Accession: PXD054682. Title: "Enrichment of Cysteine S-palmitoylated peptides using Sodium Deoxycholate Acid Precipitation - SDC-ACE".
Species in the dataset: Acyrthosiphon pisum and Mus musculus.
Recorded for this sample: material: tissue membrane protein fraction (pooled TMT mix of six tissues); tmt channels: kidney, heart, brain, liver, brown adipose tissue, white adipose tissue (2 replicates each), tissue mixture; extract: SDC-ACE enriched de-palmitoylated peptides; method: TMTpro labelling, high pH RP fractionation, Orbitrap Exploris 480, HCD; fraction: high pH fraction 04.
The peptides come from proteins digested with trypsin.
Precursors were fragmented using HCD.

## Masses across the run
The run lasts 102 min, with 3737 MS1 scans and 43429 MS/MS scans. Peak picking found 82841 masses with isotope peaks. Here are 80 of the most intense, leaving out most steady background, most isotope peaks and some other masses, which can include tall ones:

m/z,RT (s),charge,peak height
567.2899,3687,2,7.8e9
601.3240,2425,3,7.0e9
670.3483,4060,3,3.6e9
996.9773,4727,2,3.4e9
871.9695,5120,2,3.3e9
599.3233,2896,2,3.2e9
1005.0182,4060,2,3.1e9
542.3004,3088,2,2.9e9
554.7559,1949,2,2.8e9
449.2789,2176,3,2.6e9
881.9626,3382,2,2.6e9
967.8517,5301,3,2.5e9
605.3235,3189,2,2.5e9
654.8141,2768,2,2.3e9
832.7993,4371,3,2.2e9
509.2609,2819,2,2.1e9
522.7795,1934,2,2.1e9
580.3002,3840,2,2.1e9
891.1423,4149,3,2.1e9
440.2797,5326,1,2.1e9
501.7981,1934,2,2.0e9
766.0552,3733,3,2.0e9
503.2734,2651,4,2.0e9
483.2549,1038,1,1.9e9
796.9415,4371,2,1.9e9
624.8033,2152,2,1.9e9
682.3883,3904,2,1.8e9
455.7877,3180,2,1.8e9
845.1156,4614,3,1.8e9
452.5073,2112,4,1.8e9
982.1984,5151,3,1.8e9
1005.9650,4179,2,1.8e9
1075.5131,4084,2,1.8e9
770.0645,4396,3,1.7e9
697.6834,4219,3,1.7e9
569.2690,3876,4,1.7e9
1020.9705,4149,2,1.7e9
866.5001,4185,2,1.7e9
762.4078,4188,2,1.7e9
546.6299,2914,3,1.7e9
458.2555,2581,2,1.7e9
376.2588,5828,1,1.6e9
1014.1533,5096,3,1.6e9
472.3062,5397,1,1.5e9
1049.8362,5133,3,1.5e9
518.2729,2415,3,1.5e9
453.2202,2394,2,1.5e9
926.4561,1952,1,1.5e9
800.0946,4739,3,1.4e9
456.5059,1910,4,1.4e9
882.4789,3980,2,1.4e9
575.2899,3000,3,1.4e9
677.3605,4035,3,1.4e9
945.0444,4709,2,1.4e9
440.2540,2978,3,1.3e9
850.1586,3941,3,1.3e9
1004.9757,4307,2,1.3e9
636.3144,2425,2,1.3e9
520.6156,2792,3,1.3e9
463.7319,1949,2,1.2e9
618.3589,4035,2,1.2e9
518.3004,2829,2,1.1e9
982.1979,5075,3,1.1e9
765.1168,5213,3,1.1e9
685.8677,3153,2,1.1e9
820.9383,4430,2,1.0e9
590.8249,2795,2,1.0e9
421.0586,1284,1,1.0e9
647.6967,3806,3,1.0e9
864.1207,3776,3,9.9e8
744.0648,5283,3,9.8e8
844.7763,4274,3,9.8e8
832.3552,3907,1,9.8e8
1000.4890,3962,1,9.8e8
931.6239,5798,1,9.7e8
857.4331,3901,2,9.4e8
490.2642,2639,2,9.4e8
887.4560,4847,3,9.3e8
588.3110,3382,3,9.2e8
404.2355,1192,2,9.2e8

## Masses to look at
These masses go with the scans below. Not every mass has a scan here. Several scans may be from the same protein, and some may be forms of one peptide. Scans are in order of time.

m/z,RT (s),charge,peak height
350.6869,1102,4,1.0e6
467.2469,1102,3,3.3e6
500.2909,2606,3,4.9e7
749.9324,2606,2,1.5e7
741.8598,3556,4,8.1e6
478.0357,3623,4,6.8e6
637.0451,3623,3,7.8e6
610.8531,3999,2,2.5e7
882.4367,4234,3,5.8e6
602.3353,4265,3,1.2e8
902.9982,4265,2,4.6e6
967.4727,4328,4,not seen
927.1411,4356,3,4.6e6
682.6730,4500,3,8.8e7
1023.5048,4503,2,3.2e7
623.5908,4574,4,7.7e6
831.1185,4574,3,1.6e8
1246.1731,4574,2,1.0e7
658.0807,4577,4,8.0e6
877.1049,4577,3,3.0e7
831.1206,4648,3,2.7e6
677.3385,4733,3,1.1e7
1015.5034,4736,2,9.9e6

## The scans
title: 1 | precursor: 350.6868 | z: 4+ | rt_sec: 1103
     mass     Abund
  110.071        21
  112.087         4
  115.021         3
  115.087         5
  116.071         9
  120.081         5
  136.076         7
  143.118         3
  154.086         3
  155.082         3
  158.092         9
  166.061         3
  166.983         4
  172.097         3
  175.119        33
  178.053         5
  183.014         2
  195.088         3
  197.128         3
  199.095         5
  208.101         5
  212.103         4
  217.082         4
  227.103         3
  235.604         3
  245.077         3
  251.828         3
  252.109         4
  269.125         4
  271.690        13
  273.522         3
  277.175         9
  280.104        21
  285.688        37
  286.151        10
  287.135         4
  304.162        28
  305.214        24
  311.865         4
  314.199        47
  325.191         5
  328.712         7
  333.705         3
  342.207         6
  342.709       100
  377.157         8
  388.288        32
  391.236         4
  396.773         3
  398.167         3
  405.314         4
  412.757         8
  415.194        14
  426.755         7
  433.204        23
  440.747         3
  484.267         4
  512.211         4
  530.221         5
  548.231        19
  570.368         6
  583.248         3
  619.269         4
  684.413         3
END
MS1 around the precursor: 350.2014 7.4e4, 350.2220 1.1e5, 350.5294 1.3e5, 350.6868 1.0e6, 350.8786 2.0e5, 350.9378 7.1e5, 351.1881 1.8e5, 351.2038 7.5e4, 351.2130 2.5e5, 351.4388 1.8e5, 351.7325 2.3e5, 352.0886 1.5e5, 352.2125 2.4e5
Ranked matches:
1. [+304.2071]-KHGGPADEER | highly likely
2. K[+304.2071]HGGPADEER | less likely
Positional isomers that this scan does not fully resolve.
Peak assignments for the leading candidate: 342.71 (b4++) | 314.20 (b3++) | 285.69 (b2++) | 175.12 (y1) | 304.16 (y2) | 305.21 (cleaved tag) | 433.20 (y3) | 110.07 (immonium H) | 548.23 (y4) | 415.19 (y3-H2O) | 286.15 (y2-H2O) | 158.09 (y1-NH3) | 277.18 (b2-NH3++) | 426.76 (b6++) | 570.37 (b2) | 530.22 (y4-H2O) | 208.10 (y3-H2O++) | 252.11 (int(HGG)) | 405.31 (a1) | 484.27 (b7++) | 112.09 (immonium R-NH3) | 619.27 (y5) | 391.24 (b5++) | 217.08 (int(DE-CO)) | 212.10 (int(GGP)) | 287.14 (y2-NH3) | 333.71 (b4-H2O++) | 155.08 (int(GP)) | 245.08 (int(DE)) | 195.09 (int(HG)) | 684.41 (b4)

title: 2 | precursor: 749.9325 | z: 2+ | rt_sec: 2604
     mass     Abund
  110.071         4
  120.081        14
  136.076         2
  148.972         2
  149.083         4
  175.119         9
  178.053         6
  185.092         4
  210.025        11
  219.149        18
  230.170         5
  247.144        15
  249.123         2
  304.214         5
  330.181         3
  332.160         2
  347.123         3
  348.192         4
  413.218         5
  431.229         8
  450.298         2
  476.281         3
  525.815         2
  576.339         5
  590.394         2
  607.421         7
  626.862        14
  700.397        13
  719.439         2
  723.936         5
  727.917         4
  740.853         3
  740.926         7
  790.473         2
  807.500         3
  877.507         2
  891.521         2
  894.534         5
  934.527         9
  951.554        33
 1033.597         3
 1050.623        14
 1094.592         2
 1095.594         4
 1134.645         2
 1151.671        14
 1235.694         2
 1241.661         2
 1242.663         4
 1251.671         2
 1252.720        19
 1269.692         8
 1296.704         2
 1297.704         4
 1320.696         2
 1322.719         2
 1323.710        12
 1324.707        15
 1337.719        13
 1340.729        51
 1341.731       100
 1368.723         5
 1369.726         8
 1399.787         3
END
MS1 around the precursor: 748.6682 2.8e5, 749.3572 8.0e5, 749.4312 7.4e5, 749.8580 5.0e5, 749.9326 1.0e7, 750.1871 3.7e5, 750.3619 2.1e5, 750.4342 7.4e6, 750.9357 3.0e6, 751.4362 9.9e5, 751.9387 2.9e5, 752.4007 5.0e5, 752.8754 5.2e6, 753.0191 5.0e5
Ranked matches:
1. VFTTVGSAEK[+304.2071]R | almost certain
Peak assignments: 951.55 (y6) | 1252.72 (y9) | 219.15 (a2) | 247.14 (b2) | 1151.67 (y8) | 626.86 (y9++) | 120.08 (immonium F) | 1050.62 (y7) | 700.40 (y10++) | 934.53 (y6-NH3) | 175.12 (y1) | 431.23 (b4-H2O) | 607.42 (y2) | 740.93 (parent-H2O++) | 894.53 (y5) | 576.34 (y8++) | 348.19 (b3) | 330.18 (b3-H2O) | 807.50 (y4) | 1033.60 (y7-NH3) | 476.28 (y6++) | 1399.79 (y10) | 1235.69 (y9-NH3) | 1134.65 (y8-NH3) | 525.82 (y7++) | 790.47 (y4-NH3) | 877.51 (y5-NH3) | 249.12 (int(FT)) | 590.39 (y2-NH3) | 719.44 (y3-NH3)

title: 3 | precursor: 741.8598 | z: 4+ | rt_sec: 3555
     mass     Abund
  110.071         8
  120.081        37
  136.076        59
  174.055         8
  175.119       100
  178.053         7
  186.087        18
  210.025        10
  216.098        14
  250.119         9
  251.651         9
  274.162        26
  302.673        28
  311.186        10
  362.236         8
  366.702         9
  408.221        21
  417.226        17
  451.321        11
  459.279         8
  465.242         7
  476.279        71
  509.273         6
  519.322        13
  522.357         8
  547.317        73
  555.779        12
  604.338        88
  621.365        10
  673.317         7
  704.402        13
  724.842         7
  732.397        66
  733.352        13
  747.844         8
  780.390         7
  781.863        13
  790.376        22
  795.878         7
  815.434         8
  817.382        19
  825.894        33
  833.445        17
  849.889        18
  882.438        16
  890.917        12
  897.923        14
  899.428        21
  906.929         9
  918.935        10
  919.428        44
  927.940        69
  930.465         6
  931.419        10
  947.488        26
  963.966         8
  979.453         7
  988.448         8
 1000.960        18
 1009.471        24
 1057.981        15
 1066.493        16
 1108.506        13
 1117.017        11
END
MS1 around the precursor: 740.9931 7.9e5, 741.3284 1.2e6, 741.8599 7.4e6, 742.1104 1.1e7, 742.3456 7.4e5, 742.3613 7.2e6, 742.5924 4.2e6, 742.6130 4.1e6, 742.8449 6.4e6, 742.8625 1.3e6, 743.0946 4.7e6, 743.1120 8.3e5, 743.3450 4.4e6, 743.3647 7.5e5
Ranked matches:
1. [+304.2071]-GNAGQTNYGFANSTMERIC[+57.0215]EQRR | almost certain
Peak assignments: 175.12 (y1) | 604.34 (b4) | 547.32 (b3) | 476.28 (b2) | 927.94 (y15++) | 732.40 (b5) | 136.08 (immonium Y) | 919.43 (y15-NH3++) | 120.08 (immonium F) | 825.89 (y13++) | 947.49 (b7) | 1009.47 (y16++) | 790.38 (y12++) | 899.43 (y14++) | 817.38 (y13-NH3++) | 1000.96 (y16-NH3++) | 186.09 (int(NA)) | 833.45 (b6) | 1066.49 (y17++) | 1057.98 (y17-NH3++) | 216.10 (int(TN)) | 1108.51 (y18-NH3++) | 519.32 (a3) | 704.40 (a5) | 781.86 (y12-NH3++) | 733.35 (y11++) | 890.92 (y14-NH3++) | 1117.02 (y18++) | 918.94 (y15-H2O++) | 815.43 (b6-H2O) | 459.28 (y3) | 362.24 (b1) | 673.32 (y16+++) | 724.84 (y11-NH3++) | 930.47 (b7-NH3) | 509.27 (y7++)

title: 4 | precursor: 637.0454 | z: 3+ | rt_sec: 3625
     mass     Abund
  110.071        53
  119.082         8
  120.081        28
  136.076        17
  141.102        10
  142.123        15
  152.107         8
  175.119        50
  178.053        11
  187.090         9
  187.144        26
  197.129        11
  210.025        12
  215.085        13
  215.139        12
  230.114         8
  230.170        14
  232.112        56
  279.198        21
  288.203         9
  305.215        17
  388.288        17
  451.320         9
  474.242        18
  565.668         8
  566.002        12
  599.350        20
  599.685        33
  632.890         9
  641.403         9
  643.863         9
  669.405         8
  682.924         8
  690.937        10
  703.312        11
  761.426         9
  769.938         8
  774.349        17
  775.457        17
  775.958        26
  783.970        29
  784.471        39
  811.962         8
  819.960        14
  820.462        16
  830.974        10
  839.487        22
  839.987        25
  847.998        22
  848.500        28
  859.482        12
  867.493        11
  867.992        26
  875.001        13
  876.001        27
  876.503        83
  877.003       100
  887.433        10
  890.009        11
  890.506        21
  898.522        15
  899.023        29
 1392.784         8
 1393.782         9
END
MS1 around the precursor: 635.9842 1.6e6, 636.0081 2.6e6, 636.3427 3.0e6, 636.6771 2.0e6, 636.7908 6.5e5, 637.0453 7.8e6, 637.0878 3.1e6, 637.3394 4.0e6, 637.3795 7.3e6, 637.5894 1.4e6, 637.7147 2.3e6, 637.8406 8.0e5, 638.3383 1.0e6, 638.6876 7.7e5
Ranked matches:
1. LTQGEVYK[+304.2071]ELRLR | almost certain
Peak assignments: 175.12 (y1) | 784.47 (y10++ iso1) | 599.69 (y12+++ iso1) | 783.97 (y10++) | 899.02 (y12++ iso1) | 848.50 (y11++ iso1) | 775.96 (y10-NH3++ iso1) | 187.14 (a2) | 839.99 (y11-NH3++ iso1) | 848.00 (y11++) | 839.49 (y11-NH3++) | 279.20 (y4++) | 890.51 (y12-NH3++ iso1) | 599.35 (y12+++) | 136.08 (immonium Y) | 305.22 (cleaved tag) | 775.46 (y10-NH3++) | 898.52 (y12++) | 215.14 (b2) | 566.00 (y11+++ iso1) | 890.01 (y12-NH3++) | 197.13 (b2-H2O) | 690.94 (y8++) | 288.20 (y2) | 632.89 (y7-NH3++) | 641.40 (y7++) | 669.41 (y5-NH3) | 565.67 (y11+++)

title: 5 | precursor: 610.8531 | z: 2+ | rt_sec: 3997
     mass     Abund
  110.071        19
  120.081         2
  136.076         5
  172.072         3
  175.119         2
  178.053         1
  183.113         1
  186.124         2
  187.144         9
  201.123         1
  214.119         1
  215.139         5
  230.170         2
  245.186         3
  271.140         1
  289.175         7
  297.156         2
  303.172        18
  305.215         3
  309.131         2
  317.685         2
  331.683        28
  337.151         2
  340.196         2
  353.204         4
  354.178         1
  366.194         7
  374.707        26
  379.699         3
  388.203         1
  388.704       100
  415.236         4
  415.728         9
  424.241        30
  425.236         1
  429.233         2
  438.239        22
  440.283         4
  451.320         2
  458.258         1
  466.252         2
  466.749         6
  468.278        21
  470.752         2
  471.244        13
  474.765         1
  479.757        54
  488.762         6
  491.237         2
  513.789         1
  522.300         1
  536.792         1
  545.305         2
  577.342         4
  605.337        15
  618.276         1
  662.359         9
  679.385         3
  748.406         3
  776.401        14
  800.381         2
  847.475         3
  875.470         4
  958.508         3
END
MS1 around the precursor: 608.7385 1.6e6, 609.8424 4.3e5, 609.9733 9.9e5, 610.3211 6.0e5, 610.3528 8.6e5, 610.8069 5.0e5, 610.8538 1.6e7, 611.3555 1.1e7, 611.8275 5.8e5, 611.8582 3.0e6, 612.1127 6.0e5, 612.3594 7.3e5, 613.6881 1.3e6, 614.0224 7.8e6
Ranked matches:
1. [+304.2071]-YHGNVTLL | almost certain
Peak assignments: 388.70 (b4++) | 479.76 (b6-H2O++) | 438.24 (b5++) | 468.28 (b1) | 110.07 (immonium H) | 605.34 (b2) | 776.40 (b4) | 187.14 (int(TL-CO)) | 662.36 (b3) | 488.76 (b6++) | 136.08 (immonium Y) | 215.14 (int(TL)) | 577.34 (a2) | 440.28 (a1) | 875.47 (b5) | 379.70 (b4-H2O++) | 847.48 (a5) | 245.19 (y2) | 172.07 (int(GN)) | 748.41 (a4) | 958.51 (b6-H2O) | 305.22 (cleaved tag) | 429.23 (b5-H2O++) | 186.12 (int(NV-CO)) | 545.31 (b7++) | 309.13 (int(HGN)) | 201.12 (int(VT)) | 214.12 (int(NV)) | 536.79 (b7-NH3++) | 271.14 (int(GNV)) | 183.11 (int(VT-H2O))

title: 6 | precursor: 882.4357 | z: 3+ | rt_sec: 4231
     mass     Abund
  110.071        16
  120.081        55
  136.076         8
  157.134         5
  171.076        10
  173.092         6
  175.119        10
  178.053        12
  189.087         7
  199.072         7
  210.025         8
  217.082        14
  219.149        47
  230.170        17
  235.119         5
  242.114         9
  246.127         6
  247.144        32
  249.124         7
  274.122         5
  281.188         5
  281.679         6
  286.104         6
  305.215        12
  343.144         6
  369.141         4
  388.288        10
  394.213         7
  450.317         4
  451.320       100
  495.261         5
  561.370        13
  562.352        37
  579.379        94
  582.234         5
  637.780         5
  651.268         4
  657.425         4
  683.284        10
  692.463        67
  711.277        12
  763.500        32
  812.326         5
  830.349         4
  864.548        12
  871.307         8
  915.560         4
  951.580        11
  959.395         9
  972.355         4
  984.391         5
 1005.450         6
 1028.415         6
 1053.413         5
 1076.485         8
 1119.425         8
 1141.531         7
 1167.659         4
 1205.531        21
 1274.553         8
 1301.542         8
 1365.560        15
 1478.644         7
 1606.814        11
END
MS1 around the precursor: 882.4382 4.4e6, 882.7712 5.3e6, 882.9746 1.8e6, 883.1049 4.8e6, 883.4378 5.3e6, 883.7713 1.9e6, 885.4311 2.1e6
Ranked matches:
1. FVFTPHM[+15.9949]EAEC[+57.0215]LSESTALQK[+304.2071] | highly likely
2. FVFTP[+15.9949]HMEAEC[+57.0215]LSESTALQK[+304.2071] | less likely
Positional isomers that this scan does not fully resolve.
Peak assignments for the leading candidate: 451.32 (y1) | 579.38 (y2) | 692.46 (y3) | 120.08 (immonium F) | 219.15 (a2) | 562.35 (y2-NH3) | 763.50 (y4) | 247.14 (b2) | 1205.53 (b10) | 110.07 (immonium H) | 1365.56 (b11) | 217.08 (int(SE)) | 561.37 (y2-H2O) | 305.22 (cleaved tag) | 864.55 (y5) | 711.28 (int(PHM[+15.9949]EAE)) | 951.58 (y6) | 171.08 (int(ST-H2O)) | 683.28 (b11++) | 1076.49 (b9) | 189.09 (int(ST)) | 199.07 (int(SE-H2O)) | 249.12 (int(FT)) | 394.21 (b3) | 1141.53 (b10-CH4SO) | 1478.64 (b12) | 246.13 (int(C[+57.0215]L-CO)) | 173.09 (int(TA)) | 281.68 (y2-NH3++) | 1005.45 (b8) | 582.23 (int(PHM[+15.9949]EA)) | 495.26 (b4) | 274.12 (int(C[+57.0215]L)) | 235.12 (int(PH)) | 1167.66 (y8)

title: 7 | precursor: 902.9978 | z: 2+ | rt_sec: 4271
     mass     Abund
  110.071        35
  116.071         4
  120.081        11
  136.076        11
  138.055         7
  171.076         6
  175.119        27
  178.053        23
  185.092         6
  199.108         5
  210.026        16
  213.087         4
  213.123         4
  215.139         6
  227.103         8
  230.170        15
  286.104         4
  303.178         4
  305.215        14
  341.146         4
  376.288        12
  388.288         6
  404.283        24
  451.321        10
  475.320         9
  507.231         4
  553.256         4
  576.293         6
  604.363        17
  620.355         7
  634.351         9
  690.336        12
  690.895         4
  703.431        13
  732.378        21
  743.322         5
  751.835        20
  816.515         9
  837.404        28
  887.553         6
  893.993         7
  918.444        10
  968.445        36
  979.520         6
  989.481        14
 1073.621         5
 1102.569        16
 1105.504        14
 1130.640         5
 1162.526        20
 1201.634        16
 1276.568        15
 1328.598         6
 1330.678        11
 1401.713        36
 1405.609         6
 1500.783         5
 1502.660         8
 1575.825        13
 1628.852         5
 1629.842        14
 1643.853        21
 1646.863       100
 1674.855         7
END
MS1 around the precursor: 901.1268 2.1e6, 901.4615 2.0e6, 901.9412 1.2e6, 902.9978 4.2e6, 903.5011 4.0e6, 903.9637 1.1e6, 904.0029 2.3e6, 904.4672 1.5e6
Ranked matches:
1. [+304.2071]-VAEVLAGEGHLYSR | almost certain
Peak assignments: 1401.71 (y13) | 110.07 (immonium H) | 175.12 (y1) | 404.28 (b1) | 732.38 (y6) | 604.36 (b3) | 1201.63 (y11) | 1102.57 (y10) | 305.22 (cleaved tag) | 989.48 (y9) | 703.43 (b4) | 376.29 (a1) | 136.08 (immonium Y) | 1330.68 (y12) | 918.44 (y8) | 816.52 (b5) | 634.35 (b10++) | 475.32 (b2) | 893.99 (parent-H2O++) | 887.55 (b6) | 1130.64 (b9) | 1073.62 (b8) | 690.90 (b11++)

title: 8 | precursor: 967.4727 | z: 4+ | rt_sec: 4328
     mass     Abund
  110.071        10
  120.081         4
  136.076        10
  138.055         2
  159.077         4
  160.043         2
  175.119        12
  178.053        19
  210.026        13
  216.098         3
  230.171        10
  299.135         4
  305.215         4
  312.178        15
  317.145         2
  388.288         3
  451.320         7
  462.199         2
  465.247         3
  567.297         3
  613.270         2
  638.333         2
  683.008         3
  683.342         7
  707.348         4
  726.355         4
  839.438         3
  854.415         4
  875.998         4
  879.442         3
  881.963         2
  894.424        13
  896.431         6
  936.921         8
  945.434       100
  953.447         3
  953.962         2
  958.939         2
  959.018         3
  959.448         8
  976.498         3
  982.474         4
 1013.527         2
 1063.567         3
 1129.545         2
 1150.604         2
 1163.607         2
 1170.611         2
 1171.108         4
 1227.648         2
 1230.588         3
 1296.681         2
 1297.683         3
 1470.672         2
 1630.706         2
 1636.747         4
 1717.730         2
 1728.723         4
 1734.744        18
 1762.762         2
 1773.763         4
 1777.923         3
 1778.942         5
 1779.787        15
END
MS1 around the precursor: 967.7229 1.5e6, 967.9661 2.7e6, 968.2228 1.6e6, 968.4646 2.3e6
Ranked matches:
1. TGGTYGEDLGADYNLSQVC[+57.0215]DGK[+304.2071]VSVHIIEGDHR | highly likely
Peak assignments: 312.18 (y2) | 175.12 (y1) | 136.08 (immonium Y) | 110.07 (immonium H) | 305.22 (cleaved tag) | 1171.11 (y18++ iso1) | 726.36 (y6) | 299.14 (b4-H2O) | 159.08 (b2) | 876.00 (y13++) | 216.10 (b3) | 976.50 (y8) | 839.44 (y7) | 1013.53 (y15++) | 1170.61 (y18++) | 317.15 (b4) | 462.20 (b5-H2O) | 613.27 (y5)

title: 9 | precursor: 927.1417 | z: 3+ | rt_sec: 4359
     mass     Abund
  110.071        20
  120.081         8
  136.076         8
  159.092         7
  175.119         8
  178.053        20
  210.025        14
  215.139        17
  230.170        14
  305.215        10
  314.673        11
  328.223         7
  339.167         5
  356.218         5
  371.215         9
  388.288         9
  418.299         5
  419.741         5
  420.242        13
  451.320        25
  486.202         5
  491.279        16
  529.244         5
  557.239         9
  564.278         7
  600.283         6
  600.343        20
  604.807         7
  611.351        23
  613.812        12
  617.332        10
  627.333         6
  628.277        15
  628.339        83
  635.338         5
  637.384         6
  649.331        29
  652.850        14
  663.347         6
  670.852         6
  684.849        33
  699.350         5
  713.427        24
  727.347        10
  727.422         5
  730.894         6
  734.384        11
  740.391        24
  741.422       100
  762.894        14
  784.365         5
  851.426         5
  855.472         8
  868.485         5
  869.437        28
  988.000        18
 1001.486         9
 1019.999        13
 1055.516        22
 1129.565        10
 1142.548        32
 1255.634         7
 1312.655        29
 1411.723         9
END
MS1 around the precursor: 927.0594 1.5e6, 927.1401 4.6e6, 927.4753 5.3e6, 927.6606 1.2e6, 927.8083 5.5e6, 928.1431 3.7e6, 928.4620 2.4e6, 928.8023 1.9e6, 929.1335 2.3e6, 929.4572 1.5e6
Ranked matches:
1. [+304.2071]-DAHLPPGSM[+15.9949]AAVGLSWEEC[+57.0215]K[+304.2071] | almost certain
Peak assignments: 741.42 (b4) | 628.34 (b3) | 684.85 (b11++) | 1142.55 (y6) | 1312.66 (y8) | 649.33 (b10++) | 869.44 (y4) | 451.32 (y1) | 740.39 (y3) | 713.43 (a4) | 611.35 (y2) | 1055.52 (y5) | 110.07 (immonium H) | 600.34 (a3) | 988.00 (y16-CH4SO++) | 491.28 (b2) | 762.89 (b13++) | 420.24 (b1) | 1020.00 (y16++) | 613.81 (b9++) | 734.38 (b12++) | 314.67 (b3++) | 305.22 (cleaved tag) | 557.24 (int(PPGSM[+15.9949]A)) | 1411.72 (y9) | 371.22 (b4++) | 159.09 (immonium W) | 1255.63 (y7) | 604.81 (b9-H2O++) | 486.20 (int(PPGSM[+15.9949])) | 339.17 (int(PPGS)) | 419.74 (b5++) | 851.43 (y4-H2O)

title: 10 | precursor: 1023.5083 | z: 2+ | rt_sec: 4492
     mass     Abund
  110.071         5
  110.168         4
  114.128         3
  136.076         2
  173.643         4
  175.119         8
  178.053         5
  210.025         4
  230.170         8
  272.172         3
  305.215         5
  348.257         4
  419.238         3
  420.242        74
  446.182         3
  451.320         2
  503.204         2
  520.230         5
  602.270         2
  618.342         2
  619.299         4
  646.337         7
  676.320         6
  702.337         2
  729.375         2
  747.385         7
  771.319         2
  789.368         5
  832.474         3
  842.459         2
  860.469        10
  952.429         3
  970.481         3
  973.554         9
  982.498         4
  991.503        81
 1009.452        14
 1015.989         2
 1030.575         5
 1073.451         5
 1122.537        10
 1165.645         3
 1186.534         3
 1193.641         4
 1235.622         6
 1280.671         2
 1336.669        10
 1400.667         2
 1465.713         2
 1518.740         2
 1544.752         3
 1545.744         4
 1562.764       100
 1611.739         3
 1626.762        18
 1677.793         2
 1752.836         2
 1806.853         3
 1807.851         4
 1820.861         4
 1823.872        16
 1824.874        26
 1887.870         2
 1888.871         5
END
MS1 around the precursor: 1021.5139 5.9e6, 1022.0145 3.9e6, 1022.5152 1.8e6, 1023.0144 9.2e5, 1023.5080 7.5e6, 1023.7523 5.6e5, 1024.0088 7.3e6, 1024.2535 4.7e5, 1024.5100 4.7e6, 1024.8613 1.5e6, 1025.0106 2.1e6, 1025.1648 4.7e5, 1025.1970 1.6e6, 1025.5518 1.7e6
Ranked matches:
1. [+304.2071]-DPETLLGYSM[+15.9949]VGC[+57.0215]QR | highly likely
Peak assignments: 1562.76 (y14-CH4SO) | 991.50 (parent-CH4SO++) | 420.24 (b1) | 1626.76 (y14) | 1009.45 (y9-CH4SO) | 860.47 (b5) | 1122.54 (y10-CH4SO) | 1336.67 (y12-CH4SO) | 973.55 (b6) | 175.12 (y1) | 747.39 (b4) | 646.34 (b3) | 1235.62 (y11-CH4SO) | 1073.45 (y9) | 305.22 (cleaved tag) | 1030.58 (b7) | 789.37 (y7-CH4SO) | 520.23 (y4) | 619.30 (y5) | 1193.64 (b8) | 1186.53 (y10) | 446.18 (y3-NH3) | 952.43 (y8-CH4SO) | 1165.65 (a8) | 832.47 (a5) | 729.38 (b4-H2O) | 842.46 (b5-H2O) | 702.34 (y6-CH4SO) | 1400.67 (y12) | 602.27 (y5-NH3) | 136.08 (immonium Y) | 1280.67 (b9) | 618.34 (a3) | 503.20 (y4-NH3) | 1465.71 (y13-CH4SO)

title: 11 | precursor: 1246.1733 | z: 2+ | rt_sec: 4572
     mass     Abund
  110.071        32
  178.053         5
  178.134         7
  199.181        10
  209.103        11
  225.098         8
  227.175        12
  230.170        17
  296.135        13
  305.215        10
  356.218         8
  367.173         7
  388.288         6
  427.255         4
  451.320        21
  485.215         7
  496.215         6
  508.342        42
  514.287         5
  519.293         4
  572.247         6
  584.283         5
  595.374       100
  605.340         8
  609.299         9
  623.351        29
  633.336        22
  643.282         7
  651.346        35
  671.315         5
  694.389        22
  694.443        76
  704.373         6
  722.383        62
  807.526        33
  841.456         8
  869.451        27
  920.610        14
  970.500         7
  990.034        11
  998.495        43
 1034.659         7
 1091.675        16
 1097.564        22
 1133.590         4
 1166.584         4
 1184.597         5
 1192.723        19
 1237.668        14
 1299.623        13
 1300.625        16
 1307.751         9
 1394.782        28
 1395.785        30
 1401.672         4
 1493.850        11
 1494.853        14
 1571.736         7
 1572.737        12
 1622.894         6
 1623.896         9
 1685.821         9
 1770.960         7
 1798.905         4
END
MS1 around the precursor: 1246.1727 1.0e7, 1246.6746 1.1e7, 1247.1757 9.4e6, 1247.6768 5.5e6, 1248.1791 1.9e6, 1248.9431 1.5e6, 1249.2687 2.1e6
Ranked matches:
1. LLEASHAFEVSDTGNLIVSGK[+304.2071] | almost certain
Peak assignments: 595.37 (y3) | 694.44 (y4) | 722.38 (b7) | 998.50 (b9) | 508.34 (y2) | 651.35 (b6) | 807.53 (y5) | 110.07 (immonium H) | 1395.79 (y11 iso1) | 623.35 (a6) | 1394.78 (y11) | 869.45 (b8) | 1097.56 (b10) | 633.34 (b6-H2O) | 694.39 (a7) | 451.32 (y1) | 1192.72 (y9) | 1091.68 (y8) | 1300.63 (b12 iso1) | 920.61 (y6) | 1237.67 (parent-NH3++) | 1494.85 (y12 iso1) | 296.14 (int(ASH)) | 1299.62 (b12) | 1572.74 (b15 iso1) | 227.18 (b2) | 209.10 (int(HA)) | 1493.85 (y12) | 199.18 (a2) | 305.22 (cleaved tag) | 1307.75 (y10) | 1623.90 (y13 iso1) | 225.10 (int(SH)) | 841.46 (a8) | 356.22 (b3) | 367.17 (int(ASHA)) | 1571.74 (b15) | 970.50 (a9) | 1034.66 (y7) | 485.22 (int(HAFE)) | 704.37 (b7-H2O) | 1622.89 (y13) | 514.29 (b5) | 1184.60 (b11) | 427.26 (b4) | 1166.58 (b11-H2O)

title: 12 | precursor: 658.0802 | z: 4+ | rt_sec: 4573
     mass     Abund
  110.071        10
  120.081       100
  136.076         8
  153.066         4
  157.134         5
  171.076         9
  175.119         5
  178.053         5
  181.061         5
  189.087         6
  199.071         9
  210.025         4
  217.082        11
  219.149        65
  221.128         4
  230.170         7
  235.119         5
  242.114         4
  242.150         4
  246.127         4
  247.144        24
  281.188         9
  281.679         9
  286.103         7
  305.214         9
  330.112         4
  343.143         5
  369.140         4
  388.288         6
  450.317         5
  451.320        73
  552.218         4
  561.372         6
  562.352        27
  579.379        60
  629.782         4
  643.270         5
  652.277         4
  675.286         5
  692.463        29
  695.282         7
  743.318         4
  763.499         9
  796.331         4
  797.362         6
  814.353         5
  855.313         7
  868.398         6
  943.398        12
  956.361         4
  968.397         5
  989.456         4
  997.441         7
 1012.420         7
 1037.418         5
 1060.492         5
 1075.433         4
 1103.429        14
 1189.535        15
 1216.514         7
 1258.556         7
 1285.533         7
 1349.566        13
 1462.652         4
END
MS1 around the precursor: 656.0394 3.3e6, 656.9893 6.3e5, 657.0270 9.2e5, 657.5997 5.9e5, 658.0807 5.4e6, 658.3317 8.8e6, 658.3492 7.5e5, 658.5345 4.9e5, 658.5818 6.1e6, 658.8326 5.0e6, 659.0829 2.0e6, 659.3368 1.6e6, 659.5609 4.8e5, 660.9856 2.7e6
Against scan 6, this peptide measures about 15.99 Da lighter. Shared peaks include that scan's b2, y1, y2, y3 and y4. Shifted by that mass, divided by the ion's charge: scan 6's b8 to 989.46, b9 to 1060.49, b10 to 1189.54, b11 to 1349.57, b11++ to 675.29.
Ranked matches:
1. FVFTPHMEAEC[+57.0215]LSESTALQK[+304.2071] | almost certain
Peak assignments: 120.08 (immonium F) | 451.32 (y1) | 219.15 (a2) | 579.38 (y2) | 692.46 (y3) | 562.35 (y2-NH3) | 247.14 (b2) | 1189.54 (b10) | 1349.57 (b11) | 217.08 (int(SE)) | 110.07 (immonium H) | 281.68 (y2-NH3++) | 763.50 (y4) | 305.21 (cleaved tag) | 199.07 (int(SE-H2O)) | 171.08 (int(ST-H2O)) | 695.28 (int(PHMEAE)) | 561.37 (y2-H2O) | 189.09 (int(ST)) | 1060.49 (b9) | 235.12 (int(PH)) | 675.29 (b11++) | 242.15 (int(LQ)) | 989.46 (b8) | 1462.65 (b12)

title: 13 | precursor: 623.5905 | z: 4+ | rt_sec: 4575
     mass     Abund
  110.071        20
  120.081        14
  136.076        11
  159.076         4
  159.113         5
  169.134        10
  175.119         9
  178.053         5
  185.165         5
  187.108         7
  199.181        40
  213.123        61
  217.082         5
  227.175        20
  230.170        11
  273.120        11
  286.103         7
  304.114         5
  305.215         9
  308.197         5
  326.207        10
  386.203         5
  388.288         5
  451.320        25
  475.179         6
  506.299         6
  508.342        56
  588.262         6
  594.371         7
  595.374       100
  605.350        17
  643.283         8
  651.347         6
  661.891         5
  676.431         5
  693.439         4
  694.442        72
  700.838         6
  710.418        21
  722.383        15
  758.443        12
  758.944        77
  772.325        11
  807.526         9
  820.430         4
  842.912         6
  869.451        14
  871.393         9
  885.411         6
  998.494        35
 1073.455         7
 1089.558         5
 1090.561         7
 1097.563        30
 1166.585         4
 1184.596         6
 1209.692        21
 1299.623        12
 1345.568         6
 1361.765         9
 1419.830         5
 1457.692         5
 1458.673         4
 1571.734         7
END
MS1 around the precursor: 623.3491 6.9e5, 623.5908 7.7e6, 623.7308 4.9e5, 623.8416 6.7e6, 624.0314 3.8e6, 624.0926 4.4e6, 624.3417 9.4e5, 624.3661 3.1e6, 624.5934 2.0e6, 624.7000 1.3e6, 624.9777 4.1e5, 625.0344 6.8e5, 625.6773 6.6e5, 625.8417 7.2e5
Same neutral mass as scan 11, in a different charge state and at about the same time. Recurring here: that scan's b11, b12, b15, y1, y2, y3, y4 and y5.
Ranked matches:
1. LLEASHAFEVSDTGNLIVSGK[+304.2071] | almost certain
Peak assignments: 595.37 (y3) | 694.44 (y4) | 508.34 (y2) | 199.18 (a2) | 998.49 (b9) | 1097.56 (b10) | 451.32 (y1) | 110.07 (immonium H) | 227.18 (b2) | 722.38 (b7) | 869.45 (b8) | 120.08 (immonium F) | 1299.62 (b12) | 273.12 (int(TGN)) | 807.53 (y5) | 305.22 (cleaved tag) | 286.10 (int(SDT-H2O)) | 1571.73 (b15) | 187.11 (int(VS)) | 700.84 (b13++) | 842.91 (b16++) | 1184.60 (b11) | 651.35 (b6) | 217.08 (int(DT)) | 159.11 (int(VS-CO)) | 676.43 (y4-H2O) | 304.11 (int(SDT)) | 1457.69 (b14) | 386.20 (int(TGNL)) | 159.08 (int(AS)) | 1166.59 (b11-H2O)

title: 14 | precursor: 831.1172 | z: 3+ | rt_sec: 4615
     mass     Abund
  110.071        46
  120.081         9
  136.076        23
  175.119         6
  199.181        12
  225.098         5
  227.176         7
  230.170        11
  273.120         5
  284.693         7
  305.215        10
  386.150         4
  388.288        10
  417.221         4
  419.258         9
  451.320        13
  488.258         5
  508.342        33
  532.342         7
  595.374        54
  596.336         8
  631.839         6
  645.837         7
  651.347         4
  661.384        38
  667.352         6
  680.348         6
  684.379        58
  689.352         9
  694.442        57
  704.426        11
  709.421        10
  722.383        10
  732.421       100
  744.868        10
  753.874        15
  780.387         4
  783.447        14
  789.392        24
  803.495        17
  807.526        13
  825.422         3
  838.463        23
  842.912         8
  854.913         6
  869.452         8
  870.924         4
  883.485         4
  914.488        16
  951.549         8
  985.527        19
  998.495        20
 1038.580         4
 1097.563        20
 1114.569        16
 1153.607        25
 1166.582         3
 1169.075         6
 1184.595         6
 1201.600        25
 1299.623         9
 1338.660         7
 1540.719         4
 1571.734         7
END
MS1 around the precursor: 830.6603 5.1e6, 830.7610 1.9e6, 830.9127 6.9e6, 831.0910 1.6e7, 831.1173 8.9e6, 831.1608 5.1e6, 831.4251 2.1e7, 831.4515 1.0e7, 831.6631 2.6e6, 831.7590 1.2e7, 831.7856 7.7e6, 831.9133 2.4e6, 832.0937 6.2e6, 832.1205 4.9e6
The same neutral mass as scan 11, in a different charge state. Shared peaks include that scan's b11, b12, b15, y1, y2, y3, y4 and y5.
Ranked matches:
1. LLEASHAFEVSDTGNLIVSGK[+304.2071] | almost certain
Peak assignments: 694.44 (y4) | 595.37 (y3) | 110.07 (immonium H) | 508.34 (y2) | 1097.56 (b10) | 998.50 (b9) | 807.53 (y5) | 451.32 (y1) | 199.18 (a2) | 305.22 (cleaved tag) | 722.38 (b7) | 1299.62 (b12) | 120.08 (immonium F) | 869.45 (b8) | 842.91 (b16++) | 1571.73 (b15) | 227.18 (b2) | 1184.60 (b11) | 273.12 (int(TGN)) | 651.35 (b6) | 1166.58 (b11-H2O)

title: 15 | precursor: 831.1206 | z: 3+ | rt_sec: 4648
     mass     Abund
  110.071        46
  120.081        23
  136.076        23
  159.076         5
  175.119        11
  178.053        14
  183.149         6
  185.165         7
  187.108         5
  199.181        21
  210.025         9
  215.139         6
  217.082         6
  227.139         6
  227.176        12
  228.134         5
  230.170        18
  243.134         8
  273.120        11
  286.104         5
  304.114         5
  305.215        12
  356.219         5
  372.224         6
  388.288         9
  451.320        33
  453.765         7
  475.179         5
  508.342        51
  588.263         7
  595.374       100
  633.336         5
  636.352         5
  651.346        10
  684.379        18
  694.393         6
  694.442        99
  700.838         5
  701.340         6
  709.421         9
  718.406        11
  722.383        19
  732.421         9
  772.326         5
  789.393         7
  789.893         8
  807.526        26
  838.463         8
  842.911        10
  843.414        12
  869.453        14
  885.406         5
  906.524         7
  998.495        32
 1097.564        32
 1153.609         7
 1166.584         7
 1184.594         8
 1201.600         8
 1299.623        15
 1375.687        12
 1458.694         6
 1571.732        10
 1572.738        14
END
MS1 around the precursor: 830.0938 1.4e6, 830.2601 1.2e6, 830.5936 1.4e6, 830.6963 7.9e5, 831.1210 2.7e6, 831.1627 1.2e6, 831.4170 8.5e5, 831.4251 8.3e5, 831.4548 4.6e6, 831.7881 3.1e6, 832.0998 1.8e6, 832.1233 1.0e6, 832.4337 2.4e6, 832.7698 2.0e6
The same neutral mass as scan 13, in a different charge state. Shared peaks include scan 13's b13++, b15, b16++, y1, y2, y3, y4 and y5.
Ranked matches:
1. LLEASHAFEVSDTGNLIVSGK[+304.2071] | almost certain
Peak assignments: 595.37 (y3) | 694.44 (y4) | 508.34 (y2) | 110.07 (immonium H) | 451.32 (y1) | 998.50 (b9) | 1097.56 (b10) | 807.53 (y5) | 120.08 (immonium F) | 199.18 (a2) | 722.38 (b7) | 1299.62 (b12) | 1572.74 (b15 iso1) | 869.45 (b8) | 843.41 (b16++ iso1) | 227.18 (b2) | 305.22 (cleaved tag) | 273.12 (int(TGN)) | 651.35 (b6) | 1571.73 (b15) | 842.91 (b16++) | 1184.59 (b11) | 243.13 (int(LE)) | 1166.58 (b11-H2O) | 215.14 (int(LE-CO)) | 217.08 (int(DT)) | 694.39 (a7) | 701.34 (b13++ iso1) | 286.10 (int(SDT-H2O)) | 700.84 (b13++) | 633.34 (b6-H2O) | 159.08 (int(AS)) | 187.11 (int(VS)) | 356.22 (b3) | 304.11 (int(SDT)) | 228.13 (int(NL))

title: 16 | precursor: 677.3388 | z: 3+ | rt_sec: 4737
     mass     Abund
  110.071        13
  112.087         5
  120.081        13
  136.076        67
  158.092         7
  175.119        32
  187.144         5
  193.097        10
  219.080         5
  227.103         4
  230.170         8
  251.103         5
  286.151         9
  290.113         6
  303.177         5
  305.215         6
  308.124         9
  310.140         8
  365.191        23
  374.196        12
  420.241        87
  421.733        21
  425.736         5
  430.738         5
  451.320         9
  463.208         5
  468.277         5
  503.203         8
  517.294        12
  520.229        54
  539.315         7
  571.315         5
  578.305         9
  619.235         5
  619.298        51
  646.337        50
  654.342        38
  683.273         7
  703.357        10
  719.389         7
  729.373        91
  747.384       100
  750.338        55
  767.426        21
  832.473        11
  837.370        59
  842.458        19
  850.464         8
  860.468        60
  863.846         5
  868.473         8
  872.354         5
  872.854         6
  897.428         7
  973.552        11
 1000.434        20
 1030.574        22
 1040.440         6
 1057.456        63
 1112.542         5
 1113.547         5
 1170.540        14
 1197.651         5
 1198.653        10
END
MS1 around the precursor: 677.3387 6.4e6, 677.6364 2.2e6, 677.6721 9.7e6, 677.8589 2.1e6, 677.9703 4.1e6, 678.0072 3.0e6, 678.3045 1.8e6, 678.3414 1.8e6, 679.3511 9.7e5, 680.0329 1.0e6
Compared with scan 10, the neutral mass is about 16.01 Da lighter. Recurring here: that scan's b3, b4, b5, b6, b7, y1, y4 and y5. Shifted by that mass: scan 10's y9 to 1057.46, y10 to 1170.54.
Ranked matches:
1. [+304.2071]-DPETLLGYSMVGC[+57.0215]QR | almost certain
Peak assignments: 747.38 (b4) | 729.37 (b4-H2O) | 420.24 (b1) | 136.08 (immonium Y) | 1057.46 (y9) | 860.47 (b5) | 837.37 (y7) | 750.34 (y6) | 520.23 (y4) | 619.30 (y5) | 646.34 (b3) | 175.12 (y1) | 1030.57 (b7) | 1000.43 (y8) | 842.46 (b5-H2O) | 1170.54 (y10) | 517.29 (b2) | 973.55 (b6) | 832.47 (a5) | 286.15 (y2-NH3) | 308.12 (int(GYS)) | 503.20 (y4-NH3) | 719.39 (a4) | 158.09 (y1-NH3) | 305.22 (cleaved tag) | 290.11 (int(GYS-H2O)) | 112.09 (immonium R-NH3) | 463.21 (y3) | 303.18 (y2) | 251.10 (int(YS)) | 219.08 (int(SM)) | 227.10 (int(PE))

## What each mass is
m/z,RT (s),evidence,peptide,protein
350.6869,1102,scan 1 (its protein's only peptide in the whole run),[+304.2071]-KHGGPADEER (site uncertain),Sod1 (rests on one peptide)
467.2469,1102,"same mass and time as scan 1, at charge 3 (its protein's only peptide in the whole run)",[+304.2071]-KHGGPADEER (site uncertain),Sod1 (rests on one peptide)
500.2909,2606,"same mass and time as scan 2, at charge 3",VFTTVGSAEK[+304.2071]R,Fasn
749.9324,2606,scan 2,VFTTVGSAEK[+304.2071]R,Fasn
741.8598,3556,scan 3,[+304.2071]-GNAGQTNYGFANSTMERIC[+57.0215]EQRR,Fasn
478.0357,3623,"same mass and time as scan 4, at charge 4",LTQGEVYK[+304.2071]ELRLR,Fasn
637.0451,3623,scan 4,LTQGEVYK[+304.2071]ELRLR,Fasn
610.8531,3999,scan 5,[+304.2071]-YHGNVTLL,Fasn
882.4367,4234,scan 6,FVFTPHM[+15.9949]EAEC[+57.0215]LSESTALQK[+304.2071] (site uncertain),Fasn
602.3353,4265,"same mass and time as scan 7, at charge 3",[+304.2071]-VAEVLAGEGHLYSR,Fasn
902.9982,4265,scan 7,[+304.2071]-VAEVLAGEGHLYSR,Fasn
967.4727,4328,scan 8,TGGTYGEDLGADYNLSQVC[+57.0215]DGK[+304.2071]VSVHIIEGDHR,Fasn
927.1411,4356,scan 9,[+304.2071]-DAHLPPGSM[+15.9949]AAVGLSWEEC[+57.0215]K[+304.2071],Fasn
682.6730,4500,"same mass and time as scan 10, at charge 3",[+304.2071]-DPETLLGYSM[+15.9949]VGC[+57.0215]QR,Fasn
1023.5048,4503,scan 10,[+304.2071]-DPETLLGYSM[+15.9949]VGC[+57.0215]QR,Fasn
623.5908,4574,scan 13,LLEASHAFEVSDTGNLIVSGK[+304.2071],Fasn
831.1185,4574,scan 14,LLEASHAFEVSDTGNLIVSGK[+304.2071],Fasn
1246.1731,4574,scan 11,LLEASHAFEVSDTGNLIVSGK[+304.2071],Fasn
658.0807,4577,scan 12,FVFTPHMEAEC[+57.0215]LSESTALQK[+304.2071],Fasn
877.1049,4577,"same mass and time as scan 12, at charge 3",FVFTPHMEAEC[+57.0215]LSESTALQK[+304.2071],Fasn
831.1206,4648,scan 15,LLEASHAFEVSDTGNLIVSGK[+304.2071],Fasn
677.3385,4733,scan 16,[+304.2071]-DPETLLGYSMVGC[+57.0215]QR,Fasn
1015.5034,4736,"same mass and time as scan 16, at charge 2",[+304.2071]-DPETLLGYSMVGC[+57.0215]QR,Fasn

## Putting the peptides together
- Scans 2, 3, 4, 5, 6, 7, 8, 9, 10, 11, 12, 13, 14, 15 and 16: 10 peptides of Fatty acid synthase (Fasn, P19096). These scans cover residues 123-137, 612-631, 937-957, 986-998, 1118-1137, 1237-1250, 1688-1698, 2020-2042, 2432-2439 and 2443-2475 of its 2504 residues.